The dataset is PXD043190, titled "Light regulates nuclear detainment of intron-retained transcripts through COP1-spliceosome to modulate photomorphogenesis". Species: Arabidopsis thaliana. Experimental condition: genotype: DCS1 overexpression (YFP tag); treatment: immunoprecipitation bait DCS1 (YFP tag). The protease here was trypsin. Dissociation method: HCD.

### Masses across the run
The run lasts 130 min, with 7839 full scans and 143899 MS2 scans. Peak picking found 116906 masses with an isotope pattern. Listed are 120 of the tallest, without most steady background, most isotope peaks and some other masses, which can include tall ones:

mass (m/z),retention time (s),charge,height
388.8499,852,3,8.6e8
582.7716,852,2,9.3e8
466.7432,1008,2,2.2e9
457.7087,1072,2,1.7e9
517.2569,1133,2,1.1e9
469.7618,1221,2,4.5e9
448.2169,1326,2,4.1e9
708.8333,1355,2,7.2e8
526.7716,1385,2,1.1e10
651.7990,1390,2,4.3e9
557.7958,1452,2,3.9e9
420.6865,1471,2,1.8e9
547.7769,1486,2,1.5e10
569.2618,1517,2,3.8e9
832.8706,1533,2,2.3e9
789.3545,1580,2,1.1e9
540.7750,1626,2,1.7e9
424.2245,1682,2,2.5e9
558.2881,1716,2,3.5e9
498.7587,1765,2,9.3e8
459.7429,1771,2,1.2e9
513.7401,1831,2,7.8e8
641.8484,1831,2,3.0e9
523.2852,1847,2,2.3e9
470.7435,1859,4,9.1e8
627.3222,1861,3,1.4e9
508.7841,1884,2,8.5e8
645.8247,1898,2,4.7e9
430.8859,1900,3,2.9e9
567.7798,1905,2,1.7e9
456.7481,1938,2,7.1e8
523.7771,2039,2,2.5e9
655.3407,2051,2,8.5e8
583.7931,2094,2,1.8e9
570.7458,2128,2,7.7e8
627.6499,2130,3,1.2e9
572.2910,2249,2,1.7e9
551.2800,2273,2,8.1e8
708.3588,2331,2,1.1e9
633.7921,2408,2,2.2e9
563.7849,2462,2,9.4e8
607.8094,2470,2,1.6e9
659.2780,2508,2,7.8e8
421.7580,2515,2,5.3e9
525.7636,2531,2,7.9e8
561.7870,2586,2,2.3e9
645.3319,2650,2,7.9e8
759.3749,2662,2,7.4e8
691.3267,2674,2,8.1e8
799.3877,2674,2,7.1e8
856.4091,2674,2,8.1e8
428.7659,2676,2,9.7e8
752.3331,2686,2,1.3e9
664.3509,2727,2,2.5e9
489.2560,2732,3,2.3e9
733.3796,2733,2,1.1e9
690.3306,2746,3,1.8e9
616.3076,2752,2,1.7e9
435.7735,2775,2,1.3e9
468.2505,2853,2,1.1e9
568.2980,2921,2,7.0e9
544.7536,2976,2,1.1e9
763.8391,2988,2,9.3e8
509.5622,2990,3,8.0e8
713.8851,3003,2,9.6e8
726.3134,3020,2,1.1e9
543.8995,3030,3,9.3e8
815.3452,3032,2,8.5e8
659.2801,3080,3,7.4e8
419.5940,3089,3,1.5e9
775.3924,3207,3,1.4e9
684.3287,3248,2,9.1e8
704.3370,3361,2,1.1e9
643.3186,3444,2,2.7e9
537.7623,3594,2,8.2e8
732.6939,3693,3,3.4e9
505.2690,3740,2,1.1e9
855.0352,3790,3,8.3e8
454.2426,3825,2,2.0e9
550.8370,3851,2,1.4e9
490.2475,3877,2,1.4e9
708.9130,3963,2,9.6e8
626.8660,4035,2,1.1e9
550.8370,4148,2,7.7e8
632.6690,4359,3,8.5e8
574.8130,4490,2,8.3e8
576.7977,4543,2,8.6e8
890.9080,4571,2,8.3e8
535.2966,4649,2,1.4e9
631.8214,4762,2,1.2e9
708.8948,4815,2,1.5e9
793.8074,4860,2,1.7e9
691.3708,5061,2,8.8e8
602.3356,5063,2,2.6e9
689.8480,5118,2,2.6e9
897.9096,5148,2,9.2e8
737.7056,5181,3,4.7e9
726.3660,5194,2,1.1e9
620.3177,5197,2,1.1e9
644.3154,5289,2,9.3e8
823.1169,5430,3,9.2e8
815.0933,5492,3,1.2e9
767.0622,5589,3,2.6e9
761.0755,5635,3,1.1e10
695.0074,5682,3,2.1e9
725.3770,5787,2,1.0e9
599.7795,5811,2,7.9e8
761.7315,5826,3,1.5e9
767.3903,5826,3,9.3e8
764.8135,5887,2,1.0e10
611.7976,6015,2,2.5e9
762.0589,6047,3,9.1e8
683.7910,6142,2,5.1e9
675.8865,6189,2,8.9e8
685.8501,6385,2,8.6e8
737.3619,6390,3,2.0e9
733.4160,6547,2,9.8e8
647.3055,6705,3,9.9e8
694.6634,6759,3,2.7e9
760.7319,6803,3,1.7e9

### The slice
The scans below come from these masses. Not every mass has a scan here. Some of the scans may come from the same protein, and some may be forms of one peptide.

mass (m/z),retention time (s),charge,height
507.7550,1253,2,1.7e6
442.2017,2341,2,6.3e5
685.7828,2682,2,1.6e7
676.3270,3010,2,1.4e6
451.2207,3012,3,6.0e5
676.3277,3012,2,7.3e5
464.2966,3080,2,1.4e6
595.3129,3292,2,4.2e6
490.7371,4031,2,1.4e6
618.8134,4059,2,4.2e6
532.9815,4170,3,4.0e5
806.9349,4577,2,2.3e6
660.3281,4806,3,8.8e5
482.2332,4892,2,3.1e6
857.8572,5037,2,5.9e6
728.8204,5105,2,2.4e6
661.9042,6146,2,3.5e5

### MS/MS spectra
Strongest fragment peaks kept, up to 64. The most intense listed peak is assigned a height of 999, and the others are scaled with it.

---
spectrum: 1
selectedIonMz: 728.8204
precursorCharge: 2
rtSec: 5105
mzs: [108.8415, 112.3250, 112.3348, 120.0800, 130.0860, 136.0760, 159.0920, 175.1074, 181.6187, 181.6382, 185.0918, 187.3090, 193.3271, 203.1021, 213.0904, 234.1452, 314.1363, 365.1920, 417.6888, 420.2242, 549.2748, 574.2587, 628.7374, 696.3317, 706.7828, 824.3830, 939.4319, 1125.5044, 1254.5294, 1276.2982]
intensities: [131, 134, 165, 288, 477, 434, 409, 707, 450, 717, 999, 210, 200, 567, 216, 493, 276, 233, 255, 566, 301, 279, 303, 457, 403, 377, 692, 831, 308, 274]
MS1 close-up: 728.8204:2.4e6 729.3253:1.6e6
Interpreted peaks: y2 +SK (234.1452) | y3 +W (420.2242) | y4 +E (549.2748) | y5 +F (696.3317) | y6 +Q (824.3830) | y7 +D (939.4319) | y8 +W (1125.5044) | y9 +E (1254.5294) | b2 +TT (203.1021) | y1-NH3 (130.0860) | b2-H2O (185.0918) | b3-H2O (314.1363) | a2 (175.1074) | F immonium (120.0800) | W immonium (159.0920)
Match: TTEWDQFEWSK
How sure: very high, 99%
Protein: T6D22.12 (Q9LN04)

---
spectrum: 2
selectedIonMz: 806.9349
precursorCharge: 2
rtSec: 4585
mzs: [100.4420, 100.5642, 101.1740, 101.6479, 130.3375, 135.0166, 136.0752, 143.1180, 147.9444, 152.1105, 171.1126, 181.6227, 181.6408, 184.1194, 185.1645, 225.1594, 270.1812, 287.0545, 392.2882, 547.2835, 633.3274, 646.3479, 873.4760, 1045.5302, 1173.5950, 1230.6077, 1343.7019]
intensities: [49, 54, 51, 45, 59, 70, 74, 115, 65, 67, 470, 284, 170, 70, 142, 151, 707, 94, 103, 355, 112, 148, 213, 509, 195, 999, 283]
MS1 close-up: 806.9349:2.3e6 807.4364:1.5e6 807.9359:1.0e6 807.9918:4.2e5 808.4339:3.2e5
Interpreted peaks: y5 (547.2835) | y6 +V (646.3479) | y8 +NL (873.4760) | y10 +GD (1045.5302) | y11 +Q (1173.5950) | y12 +G (1230.6077) | y13 +I (1343.7019) | b2 +AV (171.1126) | b3 +V (270.1812) | a2 (143.1180)
Match: AVVIGQGDNLVGEVSR
How sure: very high, 99%
Protein: NAD(P)-binding Rossmann-fold superfamily protein (ROQH, F4JSP1)

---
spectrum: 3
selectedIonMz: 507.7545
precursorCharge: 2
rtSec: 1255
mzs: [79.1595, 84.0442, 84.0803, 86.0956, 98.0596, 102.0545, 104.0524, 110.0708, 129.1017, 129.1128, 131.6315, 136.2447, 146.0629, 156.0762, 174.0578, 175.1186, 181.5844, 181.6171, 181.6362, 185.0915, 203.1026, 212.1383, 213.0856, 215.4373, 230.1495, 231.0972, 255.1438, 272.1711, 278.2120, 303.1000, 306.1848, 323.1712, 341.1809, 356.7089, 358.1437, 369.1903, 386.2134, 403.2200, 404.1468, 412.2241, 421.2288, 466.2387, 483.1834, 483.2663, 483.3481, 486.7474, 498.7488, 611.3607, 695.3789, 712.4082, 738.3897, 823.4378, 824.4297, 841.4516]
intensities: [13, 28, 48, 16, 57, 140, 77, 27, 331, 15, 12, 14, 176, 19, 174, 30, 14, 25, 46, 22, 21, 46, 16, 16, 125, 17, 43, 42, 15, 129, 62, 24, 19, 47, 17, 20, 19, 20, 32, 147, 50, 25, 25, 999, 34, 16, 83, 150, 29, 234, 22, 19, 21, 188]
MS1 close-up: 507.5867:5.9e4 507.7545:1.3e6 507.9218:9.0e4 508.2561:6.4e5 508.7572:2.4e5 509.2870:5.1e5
Interpreted peaks: y1 +R (175.1186) | y2 +P (272.1711) | y3 +N (386.2134) | y4 +P (483.2663) | y5 +K (611.3607) | y5²⁺ (306.1848) | y6 +T (712.4082) | y6²⁺ (356.7089) | y7 +E (841.4516) | y7²⁺ (421.2288) | b1 +(ac)-M (174.0578) | b2 +E (303.1000) | b3 +T (404.1468) | y2-NH3 (255.1438) | y3-NH3 (369.1903) | y4-NH3 (466.2387) | y6-NH3 (695.3789) | y7-H2O (823.4378) | y7-NH3 (824.4297) | y7-H2O²⁺ (412.2241) | a1 (146.0629) | prec-H2O²⁺ (498.7488) | internal ET-CO (203.1026) | internal TK-H2O (212.1383) | internal ET-H2O (213.0856) | internal TK (230.1495) | internal ET (231.0972) | E-H2O immonium (84.0442) | K-NH3 immonium (84.0803) | E immonium (102.0545) | M immonium (104.0524) | R immonium (129.1128)
Match: (ac)-METKPNPR
How sure: very high, 99%
Protein: Calcium-dependent protein kinase 11 (CPK11, Q39016)

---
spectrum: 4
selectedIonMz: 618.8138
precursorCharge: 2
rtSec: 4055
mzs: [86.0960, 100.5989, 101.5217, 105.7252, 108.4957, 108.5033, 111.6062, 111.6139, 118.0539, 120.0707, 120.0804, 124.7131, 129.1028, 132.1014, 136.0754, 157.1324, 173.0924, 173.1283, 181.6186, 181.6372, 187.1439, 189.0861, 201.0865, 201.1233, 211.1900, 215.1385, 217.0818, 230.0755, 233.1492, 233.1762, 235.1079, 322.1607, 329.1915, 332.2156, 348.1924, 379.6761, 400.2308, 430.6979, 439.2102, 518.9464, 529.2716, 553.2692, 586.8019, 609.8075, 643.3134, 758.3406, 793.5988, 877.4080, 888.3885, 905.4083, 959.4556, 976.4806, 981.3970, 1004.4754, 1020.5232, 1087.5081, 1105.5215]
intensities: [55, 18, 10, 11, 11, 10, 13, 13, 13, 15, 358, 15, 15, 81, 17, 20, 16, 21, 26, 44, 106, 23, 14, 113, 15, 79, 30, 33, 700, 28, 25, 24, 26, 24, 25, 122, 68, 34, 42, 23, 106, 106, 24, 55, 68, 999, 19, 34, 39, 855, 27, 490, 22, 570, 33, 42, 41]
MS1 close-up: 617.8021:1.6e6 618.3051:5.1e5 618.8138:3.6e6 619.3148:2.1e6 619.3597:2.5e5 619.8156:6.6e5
Interpreted peaks: y1 +L (132.1014) | y2 +T (233.1492) | y3 +V (332.2156) | b3 +RTA (329.1915) | b4 +A (400.2308) | b5 +E (529.2716) | b6 +N (643.3134) | b6²⁺ (322.1607) | b7 +D (758.3406) | b7²⁺ (379.6761) | b8 +F (905.4083) | b9 +V (1004.4754) | b10 +T (1105.5215) | b10²⁺ (553.2692) | y2-H2O (215.1385) | b8-NH3 (888.3885) | b10-H2O (1087.5081) | a8 (877.4080) | a9 (976.4806) | prec-H2O²⁺ (609.8075) | internal TA (173.0924) | internal VT-CO (173.1283) | internal AE (201.0865) | internal VT (201.1233) | internal ND (230.0755) | internal FVT (348.1924) | L/I immonium (86.0960) | F immonium (120.0804)
Match: RTAAENDFVTL
How sure: very high, 99%
Protein: Keratin, type II cytoskeletal 2 epidermal (KRT2, P35908, Homo sapiens) (or a close relative), a common contaminant

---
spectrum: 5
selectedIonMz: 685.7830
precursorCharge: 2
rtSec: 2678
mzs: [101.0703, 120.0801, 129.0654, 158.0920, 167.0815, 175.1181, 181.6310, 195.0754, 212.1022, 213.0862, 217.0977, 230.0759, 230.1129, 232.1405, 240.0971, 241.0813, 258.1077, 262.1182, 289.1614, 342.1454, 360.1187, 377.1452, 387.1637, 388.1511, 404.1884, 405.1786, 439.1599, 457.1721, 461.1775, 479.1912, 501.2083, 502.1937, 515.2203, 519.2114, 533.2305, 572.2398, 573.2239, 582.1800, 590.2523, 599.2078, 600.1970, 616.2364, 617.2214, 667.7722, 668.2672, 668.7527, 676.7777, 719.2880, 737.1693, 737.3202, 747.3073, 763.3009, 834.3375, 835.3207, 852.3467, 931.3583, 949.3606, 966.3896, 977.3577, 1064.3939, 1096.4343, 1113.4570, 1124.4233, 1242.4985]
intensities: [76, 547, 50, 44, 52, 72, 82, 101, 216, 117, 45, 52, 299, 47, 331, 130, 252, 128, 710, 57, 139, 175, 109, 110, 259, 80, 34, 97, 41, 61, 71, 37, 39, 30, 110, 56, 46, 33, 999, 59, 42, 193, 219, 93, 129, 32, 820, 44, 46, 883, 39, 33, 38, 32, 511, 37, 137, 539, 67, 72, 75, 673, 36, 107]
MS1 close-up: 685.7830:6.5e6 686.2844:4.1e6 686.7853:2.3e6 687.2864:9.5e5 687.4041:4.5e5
Interpreted peaks: y1 +R (175.1181) | y2 +G (232.1405) | y3 +G (289.1614) | y4 +D (404.1884) | y5 +E (533.2305) | y6 +G (590.2523) | y7 +F (737.3202) | y8 +D (852.3467) | y9 +N (966.3896) | y10 +F (1113.4570) | y11 +E (1242.4985) | b2 +QE (258.1077) | b3 +F (405.1786) | y1-NH3 (158.0920) | y5-H2O (515.2203) | y6-H2O (572.2398) | y6-NH3 (573.2239) | y8-H2O (834.3375) | y8-NH3 (835.3207) | y10-NH3 (1096.4343) | b2-H2O (240.0971) | b2-NH3 (241.0813) | b3-H2O (387.1637) | b3-NH3 (388.1511) | b4-H2O (501.2083) | b4-NH3 (502.1937) | b5-H2O (616.2364) | b5-NH3 (617.2214) | b6-H2O (763.3009) | b8-H2O (949.3606) | b9-H2O (1064.3939) | a1 (101.0703) | a2 (230.1129) | prec-H2O²⁺ (676.7777) | internal ND (230.0759) | internal FN (262.1182) | internal FND (377.1452) | F immonium (120.0801)
Match: QEFNDFGEDGGR
How sure: very high, 99%
Protein: HR-like lesion-inducing protein-like protein (AN1_LOCUS18086, A0A654FP79)

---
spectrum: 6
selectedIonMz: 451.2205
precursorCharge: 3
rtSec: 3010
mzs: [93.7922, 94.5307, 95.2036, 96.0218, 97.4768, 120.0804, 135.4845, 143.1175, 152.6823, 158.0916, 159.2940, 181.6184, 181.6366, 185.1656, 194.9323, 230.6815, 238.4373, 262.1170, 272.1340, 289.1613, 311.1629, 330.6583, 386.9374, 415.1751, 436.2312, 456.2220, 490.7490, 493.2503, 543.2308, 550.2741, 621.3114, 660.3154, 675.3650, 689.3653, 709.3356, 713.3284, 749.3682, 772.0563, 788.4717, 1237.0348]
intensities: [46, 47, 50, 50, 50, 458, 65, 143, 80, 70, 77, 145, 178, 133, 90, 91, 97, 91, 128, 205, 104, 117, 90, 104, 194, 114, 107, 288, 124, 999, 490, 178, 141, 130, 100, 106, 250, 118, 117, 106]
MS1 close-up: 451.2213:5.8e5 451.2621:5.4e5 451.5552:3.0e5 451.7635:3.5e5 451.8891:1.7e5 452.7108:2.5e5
Interpreted peaks: y3 +GGR (289.1613) | y4 +F (436.2312) | y5 +G (493.2503) | y6 +G (550.2741) | y7 +A (621.3114) | y7²⁺ (311.1629) | y9 +GA (749.3682) | b7 (456.2220) | b9 +FG (660.3154) | y1-NH3 (158.0916) | y3-NH3 (272.1340) | b10-H2O (713.3284) | a2 (143.1175) | internal GGF (262.1170) | F immonium (120.0804)
Match: VAGGGGGFGAAGGFGGR
How sure: very high, 99%
Protein: Keratin, type II cytoskeletal 2 epidermal (KRT2, P35908, Homo sapiens) (or a close relative), a common contaminant

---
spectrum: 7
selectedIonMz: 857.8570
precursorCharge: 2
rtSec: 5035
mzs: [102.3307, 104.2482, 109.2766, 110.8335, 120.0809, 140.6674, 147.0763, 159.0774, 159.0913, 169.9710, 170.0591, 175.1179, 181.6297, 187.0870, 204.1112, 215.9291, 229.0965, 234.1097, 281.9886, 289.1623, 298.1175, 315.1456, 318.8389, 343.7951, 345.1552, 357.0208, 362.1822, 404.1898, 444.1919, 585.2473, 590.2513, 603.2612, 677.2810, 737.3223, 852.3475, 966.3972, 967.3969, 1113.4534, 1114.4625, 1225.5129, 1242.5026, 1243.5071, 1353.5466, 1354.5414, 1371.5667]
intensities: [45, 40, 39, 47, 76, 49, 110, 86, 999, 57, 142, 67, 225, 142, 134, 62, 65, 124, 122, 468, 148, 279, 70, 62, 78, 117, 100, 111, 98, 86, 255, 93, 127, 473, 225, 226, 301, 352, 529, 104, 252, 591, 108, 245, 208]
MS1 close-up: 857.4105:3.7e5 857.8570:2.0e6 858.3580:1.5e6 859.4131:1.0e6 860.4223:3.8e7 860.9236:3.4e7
Relative to scan 5, the neutral mass is about 344.15 Da heavier. Shared peaks include that scan's y3, y4, y6, y7, y8, y9, y10 and y11.
Interpreted peaks: y1 +R (175.1179) | y3 +GG (289.1623) | y4 +D (404.1898) | y6 +GE (590.2513) | y7 +F (737.3223) | y8 +D (852.3475) | y9 +N (966.3972) | y10 +F (1113.4534) | y11 +E (1242.5026) | b2 +SA (159.0774) | b3 +W (345.1552) | y12-NH3 (1353.5466) | y12-NH3²⁺ (677.2810) | internal WQ (315.1456) | F immonium (120.0809) | W immonium (159.0913)
Match: SAWQEFNDFGEDGGR
How sure: very high, 99%
Protein: HR-like lesion-inducing protein-like protein (AN1_LOCUS18086, A0A654FP79)

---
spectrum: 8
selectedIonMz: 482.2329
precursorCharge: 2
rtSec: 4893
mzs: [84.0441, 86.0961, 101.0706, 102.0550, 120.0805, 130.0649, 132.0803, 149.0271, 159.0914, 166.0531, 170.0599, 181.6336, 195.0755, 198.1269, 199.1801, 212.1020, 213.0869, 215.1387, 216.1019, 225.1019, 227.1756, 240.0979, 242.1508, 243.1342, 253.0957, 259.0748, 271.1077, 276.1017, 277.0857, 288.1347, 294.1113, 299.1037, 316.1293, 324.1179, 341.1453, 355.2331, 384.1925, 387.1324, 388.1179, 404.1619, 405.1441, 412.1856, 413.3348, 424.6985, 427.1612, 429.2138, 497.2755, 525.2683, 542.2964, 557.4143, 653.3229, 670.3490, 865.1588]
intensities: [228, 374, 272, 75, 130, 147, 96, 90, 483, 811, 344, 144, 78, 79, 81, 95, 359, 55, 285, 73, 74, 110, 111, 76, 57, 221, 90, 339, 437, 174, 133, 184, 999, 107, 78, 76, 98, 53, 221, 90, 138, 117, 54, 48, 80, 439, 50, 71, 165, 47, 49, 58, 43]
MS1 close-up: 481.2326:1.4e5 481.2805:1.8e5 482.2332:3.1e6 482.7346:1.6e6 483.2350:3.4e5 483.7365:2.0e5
Interpreted peaks: y1 +M(ox) (166.0531) | y2 +Q (294.1113) | b2 +WE (316.1293) | b3 +L (429.2138) | b4 +L (542.2964) | b5 +Q (670.3490) | y2-H2O (276.1017) | y2-NH3 (277.0857) | y3-H2O (404.1619) | y3-NH3 (405.1441) | b5-NH3 (653.3229) | a2 (288.1347) | internal LL-CO (199.1801) | internal EL-CO (215.1387) | internal LL (227.1756) | internal LQ (242.1508) | internal EL (243.1342) | internal LLQ (355.2331) | E-H2O immonium (84.0441) | L/I immonium (86.0961) | Q immonium (101.0706) | E immonium (102.0550) | W immonium (159.0914)
Match: WELLQQM(ox)
How sure: very high, 99%
Protein: Keratin, type II cytoskeletal 2 epidermal (KRT2, P35908, Homo sapiens) (or a close relative), a common contaminant

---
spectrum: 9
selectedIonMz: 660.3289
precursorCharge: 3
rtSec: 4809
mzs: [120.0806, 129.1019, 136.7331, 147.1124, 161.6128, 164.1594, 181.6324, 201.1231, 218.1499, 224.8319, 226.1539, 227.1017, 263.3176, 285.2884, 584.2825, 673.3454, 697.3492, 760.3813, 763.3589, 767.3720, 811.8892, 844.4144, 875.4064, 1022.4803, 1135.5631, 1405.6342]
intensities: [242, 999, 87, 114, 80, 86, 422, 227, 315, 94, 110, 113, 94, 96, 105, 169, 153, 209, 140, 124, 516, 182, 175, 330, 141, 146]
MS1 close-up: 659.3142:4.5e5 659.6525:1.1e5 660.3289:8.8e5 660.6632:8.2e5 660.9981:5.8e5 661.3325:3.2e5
Interpreted peaks: y1 +K (147.1124) | y2 +A (218.1499) | y6 (673.3454) | y7 +S (760.3813) | y8 +D (875.4064) | y9 +F (1022.4803) | y10 +L (1135.5631) | y13²⁺ +ENF (763.3589) | y14²⁺ +P (811.8892) | b6 (697.3492) | b7 +F (844.4144) | y1-H2O (129.1019) | a2 (201.1231) | internal KP (226.1539) | internal PE (227.1017) | F immonium (120.0806)
Match: DLKPENFLFDSPKDDAK
How sure: very high, 99%
Protein: Calcium-dependent protein kinase 11 (CPK11, Q39016)

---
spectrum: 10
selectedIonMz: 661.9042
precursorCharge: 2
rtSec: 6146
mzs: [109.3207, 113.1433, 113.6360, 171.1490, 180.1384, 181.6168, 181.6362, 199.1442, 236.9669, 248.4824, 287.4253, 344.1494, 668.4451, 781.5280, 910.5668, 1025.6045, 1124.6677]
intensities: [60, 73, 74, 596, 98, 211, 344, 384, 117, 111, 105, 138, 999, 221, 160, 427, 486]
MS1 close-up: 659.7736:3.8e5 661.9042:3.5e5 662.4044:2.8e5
Interpreted peaks: y6 (668.4451) | y7 +L (781.5280) | y8 +E (910.5668) | y9 +D (1025.6045) | y10 +V (1124.6677) | b2 +VV (199.1442) | a2 (171.1490)
Match: VVVDELPLAIVR
How sure: high, 90%
Protein: DNA polymerase II subunit B4 (NF-YB11, Q9ZQH2)

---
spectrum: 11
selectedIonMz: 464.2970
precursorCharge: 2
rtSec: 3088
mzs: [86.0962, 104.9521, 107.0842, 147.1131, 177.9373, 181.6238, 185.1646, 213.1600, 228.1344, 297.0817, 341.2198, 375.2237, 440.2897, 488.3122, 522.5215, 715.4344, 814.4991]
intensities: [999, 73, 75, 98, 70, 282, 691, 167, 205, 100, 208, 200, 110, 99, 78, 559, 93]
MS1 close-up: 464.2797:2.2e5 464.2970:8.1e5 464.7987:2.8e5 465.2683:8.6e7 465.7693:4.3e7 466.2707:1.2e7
Interpreted peaks: y1 +K (147.1131) | y3 +VE (375.2237) | y4 +L (488.3122) | y7 +GAV (715.4344) | y8 +V (814.4991) | b2 +IV (213.1600) | b4 +GA (341.2198) | b5 +V (440.2897) | a2 (185.1646) | internal VGA (228.1344) | L/I immonium (86.0962)
Match: IVGAVLVEK
How sure: very high, 99%
Protein: Cytidine deaminase 1 (CDA1, O65896)

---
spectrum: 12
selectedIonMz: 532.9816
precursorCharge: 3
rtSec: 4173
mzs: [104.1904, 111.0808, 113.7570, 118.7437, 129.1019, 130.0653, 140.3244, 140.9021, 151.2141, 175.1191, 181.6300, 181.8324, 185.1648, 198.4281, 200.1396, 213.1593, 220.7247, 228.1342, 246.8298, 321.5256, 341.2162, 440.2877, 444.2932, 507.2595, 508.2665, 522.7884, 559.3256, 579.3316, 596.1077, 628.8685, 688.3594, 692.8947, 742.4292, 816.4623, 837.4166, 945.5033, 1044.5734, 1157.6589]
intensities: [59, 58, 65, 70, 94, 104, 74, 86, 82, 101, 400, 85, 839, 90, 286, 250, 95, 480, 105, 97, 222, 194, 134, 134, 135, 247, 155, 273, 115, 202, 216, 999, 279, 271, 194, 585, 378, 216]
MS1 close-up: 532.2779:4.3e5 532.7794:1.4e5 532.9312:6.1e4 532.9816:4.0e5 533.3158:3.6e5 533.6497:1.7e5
Relative to scan 11, this peptide measures about 669.34 Da heavier. Shared peaks include scan 11's b2, b4 and b5. Shifted by that mass: that scan's y1 to 816.4623 (y7 here), y3 to 1044.5734 (y9 here), y4 to 1157.6589 (y10 here).
Interpreted peaks: y1 +R (175.1191) | y4 +AVV (444.2932) | y5 +D (559.3256) | y6 +E (688.3594) | y7 +K (816.4623) | y8 +E (945.5033) | y9 +V (1044.5734) | y9²⁺ (522.7884) | y10 +L (1157.6589) | y10²⁺ (579.3316) | y11²⁺ +V (628.8685) | y13²⁺ +GA (692.8947) | y14²⁺ +V (742.4292) | b2 +IV (213.1593) | b4 +GA (341.2162) | b5 +V (440.2877) | a2 (185.1648) | internal VGA (228.1342)
Match: IVGAVLVEKEDAVVR
How sure: very high, 99%
Protein: Cytidine deaminase 1 (CDA1, O65896)

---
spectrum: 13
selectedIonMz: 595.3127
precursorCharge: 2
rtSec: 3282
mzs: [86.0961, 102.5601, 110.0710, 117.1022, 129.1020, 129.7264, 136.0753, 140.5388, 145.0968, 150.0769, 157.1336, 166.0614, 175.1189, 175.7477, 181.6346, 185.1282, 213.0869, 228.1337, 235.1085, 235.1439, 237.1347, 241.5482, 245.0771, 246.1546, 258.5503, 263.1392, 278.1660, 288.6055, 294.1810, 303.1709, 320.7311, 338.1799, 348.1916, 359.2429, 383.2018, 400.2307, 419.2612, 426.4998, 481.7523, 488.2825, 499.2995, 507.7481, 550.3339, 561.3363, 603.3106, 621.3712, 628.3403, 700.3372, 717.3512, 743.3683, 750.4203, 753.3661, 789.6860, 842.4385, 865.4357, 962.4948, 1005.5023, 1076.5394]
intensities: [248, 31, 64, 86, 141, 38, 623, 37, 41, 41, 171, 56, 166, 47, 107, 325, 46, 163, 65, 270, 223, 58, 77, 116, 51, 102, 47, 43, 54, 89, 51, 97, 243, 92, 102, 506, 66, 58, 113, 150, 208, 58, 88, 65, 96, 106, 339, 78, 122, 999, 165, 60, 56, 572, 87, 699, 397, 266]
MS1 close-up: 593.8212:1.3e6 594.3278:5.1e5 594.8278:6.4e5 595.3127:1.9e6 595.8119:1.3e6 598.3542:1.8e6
Interpreted peaks: y1 +R (175.1189) | y4 +PAG (400.2307) | y5 +V (499.2995) | y6 +E (628.3403) | y7 +D (743.3683) | y8 +V (842.4385) | y9 +Y (1005.5023) | y10 +A (1076.5394) | b2 +IA (185.1282) | b3 +Y (348.1916) | y4-NH3 (383.2018) | a2 (157.1336) | internal AY (235.1085) | internal YV-CO (235.1439) | internal DE (245.0771) | internal YV (263.1392) | L/I immonium (86.0961) | Y immonium (136.0753)
Match: IAYVDEVPAGR
How sure: very high, 99%
Protein: Callose synthase 12 (CALS12, Q9ZT82)

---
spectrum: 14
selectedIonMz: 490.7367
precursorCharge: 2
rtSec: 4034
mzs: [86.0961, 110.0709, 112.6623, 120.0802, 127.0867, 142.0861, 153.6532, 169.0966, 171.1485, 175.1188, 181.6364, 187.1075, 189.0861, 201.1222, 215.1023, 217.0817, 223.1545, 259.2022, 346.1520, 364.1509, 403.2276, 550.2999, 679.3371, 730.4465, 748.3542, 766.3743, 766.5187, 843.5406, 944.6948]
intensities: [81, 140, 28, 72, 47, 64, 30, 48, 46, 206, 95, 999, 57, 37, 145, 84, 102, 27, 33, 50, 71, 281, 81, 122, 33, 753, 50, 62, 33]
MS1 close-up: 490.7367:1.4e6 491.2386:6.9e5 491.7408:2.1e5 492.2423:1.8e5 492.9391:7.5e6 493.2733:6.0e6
Interpreted peaks: y1 +R (175.1188) | y3 +LD (403.2276) | y4 +F (550.2999) | y5 +E (679.3371) | y6 +S (766.3743) | b2 +DV (215.1023) | y6-H2O (748.3542) | a2 (187.1075) | internal SE-CO (189.0861) | internal SE (217.0817) | internal SEF (364.1509) | L/I immonium (86.0961) | F immonium (120.0802)
Match: DVSEFLDR
How sure: very high, 98%
Protein: Probable sucrose-phosphatase 3b (SPP3B, Q93XN8)

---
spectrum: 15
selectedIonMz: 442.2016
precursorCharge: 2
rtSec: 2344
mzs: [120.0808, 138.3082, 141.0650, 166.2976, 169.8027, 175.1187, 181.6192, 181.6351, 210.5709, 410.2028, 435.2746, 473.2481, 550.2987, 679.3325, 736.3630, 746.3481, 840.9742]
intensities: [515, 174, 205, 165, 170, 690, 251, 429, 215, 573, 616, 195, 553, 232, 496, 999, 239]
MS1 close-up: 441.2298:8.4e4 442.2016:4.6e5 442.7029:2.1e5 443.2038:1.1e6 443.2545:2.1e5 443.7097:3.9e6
Interpreted peaks: y1 +R (175.1187) | y3 +FL (435.2746) | y4 +D (550.2987) | y5 +E (679.3325) | y6 +G (736.3630) | b2-CH4SO (141.0650) | prec-CH4SO²⁺ (410.2028) | F immonium (120.0808)
Match: M(ox)GEDFLR
How sure: very high, 99%
Protein: NAD(P)-binding Rossmann-fold superfamily protein (ROQH, F4JSP1)

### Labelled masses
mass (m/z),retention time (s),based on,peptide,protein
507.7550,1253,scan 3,(ac)-METKPNPR,CPK11
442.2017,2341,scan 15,M(ox)GEDFLR,ROQH
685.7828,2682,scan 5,QEFNDFGEDGGR,HR-like lesion-inducing protein-like protein (A0A654FP79)
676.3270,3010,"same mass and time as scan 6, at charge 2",VAGGGGGFGAAGGFGGR,"KRT2 of Homo sapiens (or a close relative), a contaminant"
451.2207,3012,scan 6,VAGGGGGFGAAGGFGGR,"KRT2 of Homo sapiens (or a close relative), a contaminant"
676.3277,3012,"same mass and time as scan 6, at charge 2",VAGGGGGFGAAGGFGGR,"KRT2 of Homo sapiens (or a close relative), a contaminant"
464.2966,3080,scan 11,IVGAVLVEK,CDA1
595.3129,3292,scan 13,IAYVDEVPAGR,CALS12
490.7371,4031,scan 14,DVSEFLDR,SPP3B
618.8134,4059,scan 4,RTAAENDFVTL,"KRT2 of Homo sapiens (or a close relative), a contaminant"
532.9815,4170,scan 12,IVGAVLVEKEDAVVR,CDA1
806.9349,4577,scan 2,AVVIGQGDNLVGEVSR,ROQH
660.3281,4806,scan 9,DLKPENFLFDSPKDDAK,CPK11
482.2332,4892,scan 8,WELLQQM(ox),"KRT2 of Homo sapiens (or a close relative), a contaminant"
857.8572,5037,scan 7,SAWQEFNDFGEDGGR,HR-like lesion-inducing protein-like protein (A0A654FP79)
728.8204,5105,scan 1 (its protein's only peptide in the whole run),TTEWDQFEWSK,T6D22.12 (Q9LN04) (rests on one peptide)
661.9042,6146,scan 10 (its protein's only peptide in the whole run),VVVDELPLAIVR,NF-YB11 (rests on one peptide)

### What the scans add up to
- Scans 2 and 15: 2 peptides of NAD(P)-binding Rossmann-fold superfamily protein (ROQH, F4JSP1). These scans cover residues 218-224 and 261-276 of its 338 residues.
- Scans 3 and 9: 2 peptides of Calcium-dependent protein kinase 11 (CPK11, Q39016). These scans cover residues 1-8 and 150-166 of its 495 residues.
- Scans 4, 6 and 8: 3 peptides of Keratin, type II cytoskeletal 2 epidermal (KRT2, P35908, Homo sapiens), a common contaminant. These scans cover residues 76-92, 210-216 and 275-285 of its 639 residues.
- Scans 5 and 7: 2 peptides of HR-like lesion-inducing protein-like protein (AN1_LOCUS18086, A0A654FP79). These scans cover residues 19-33 of its 158 residues.
- Scans 11 and 12: 2 peptides of Cytidine deaminase 1 (CDA1, O65896). These scans cover residues 261-275 of its 301 residues.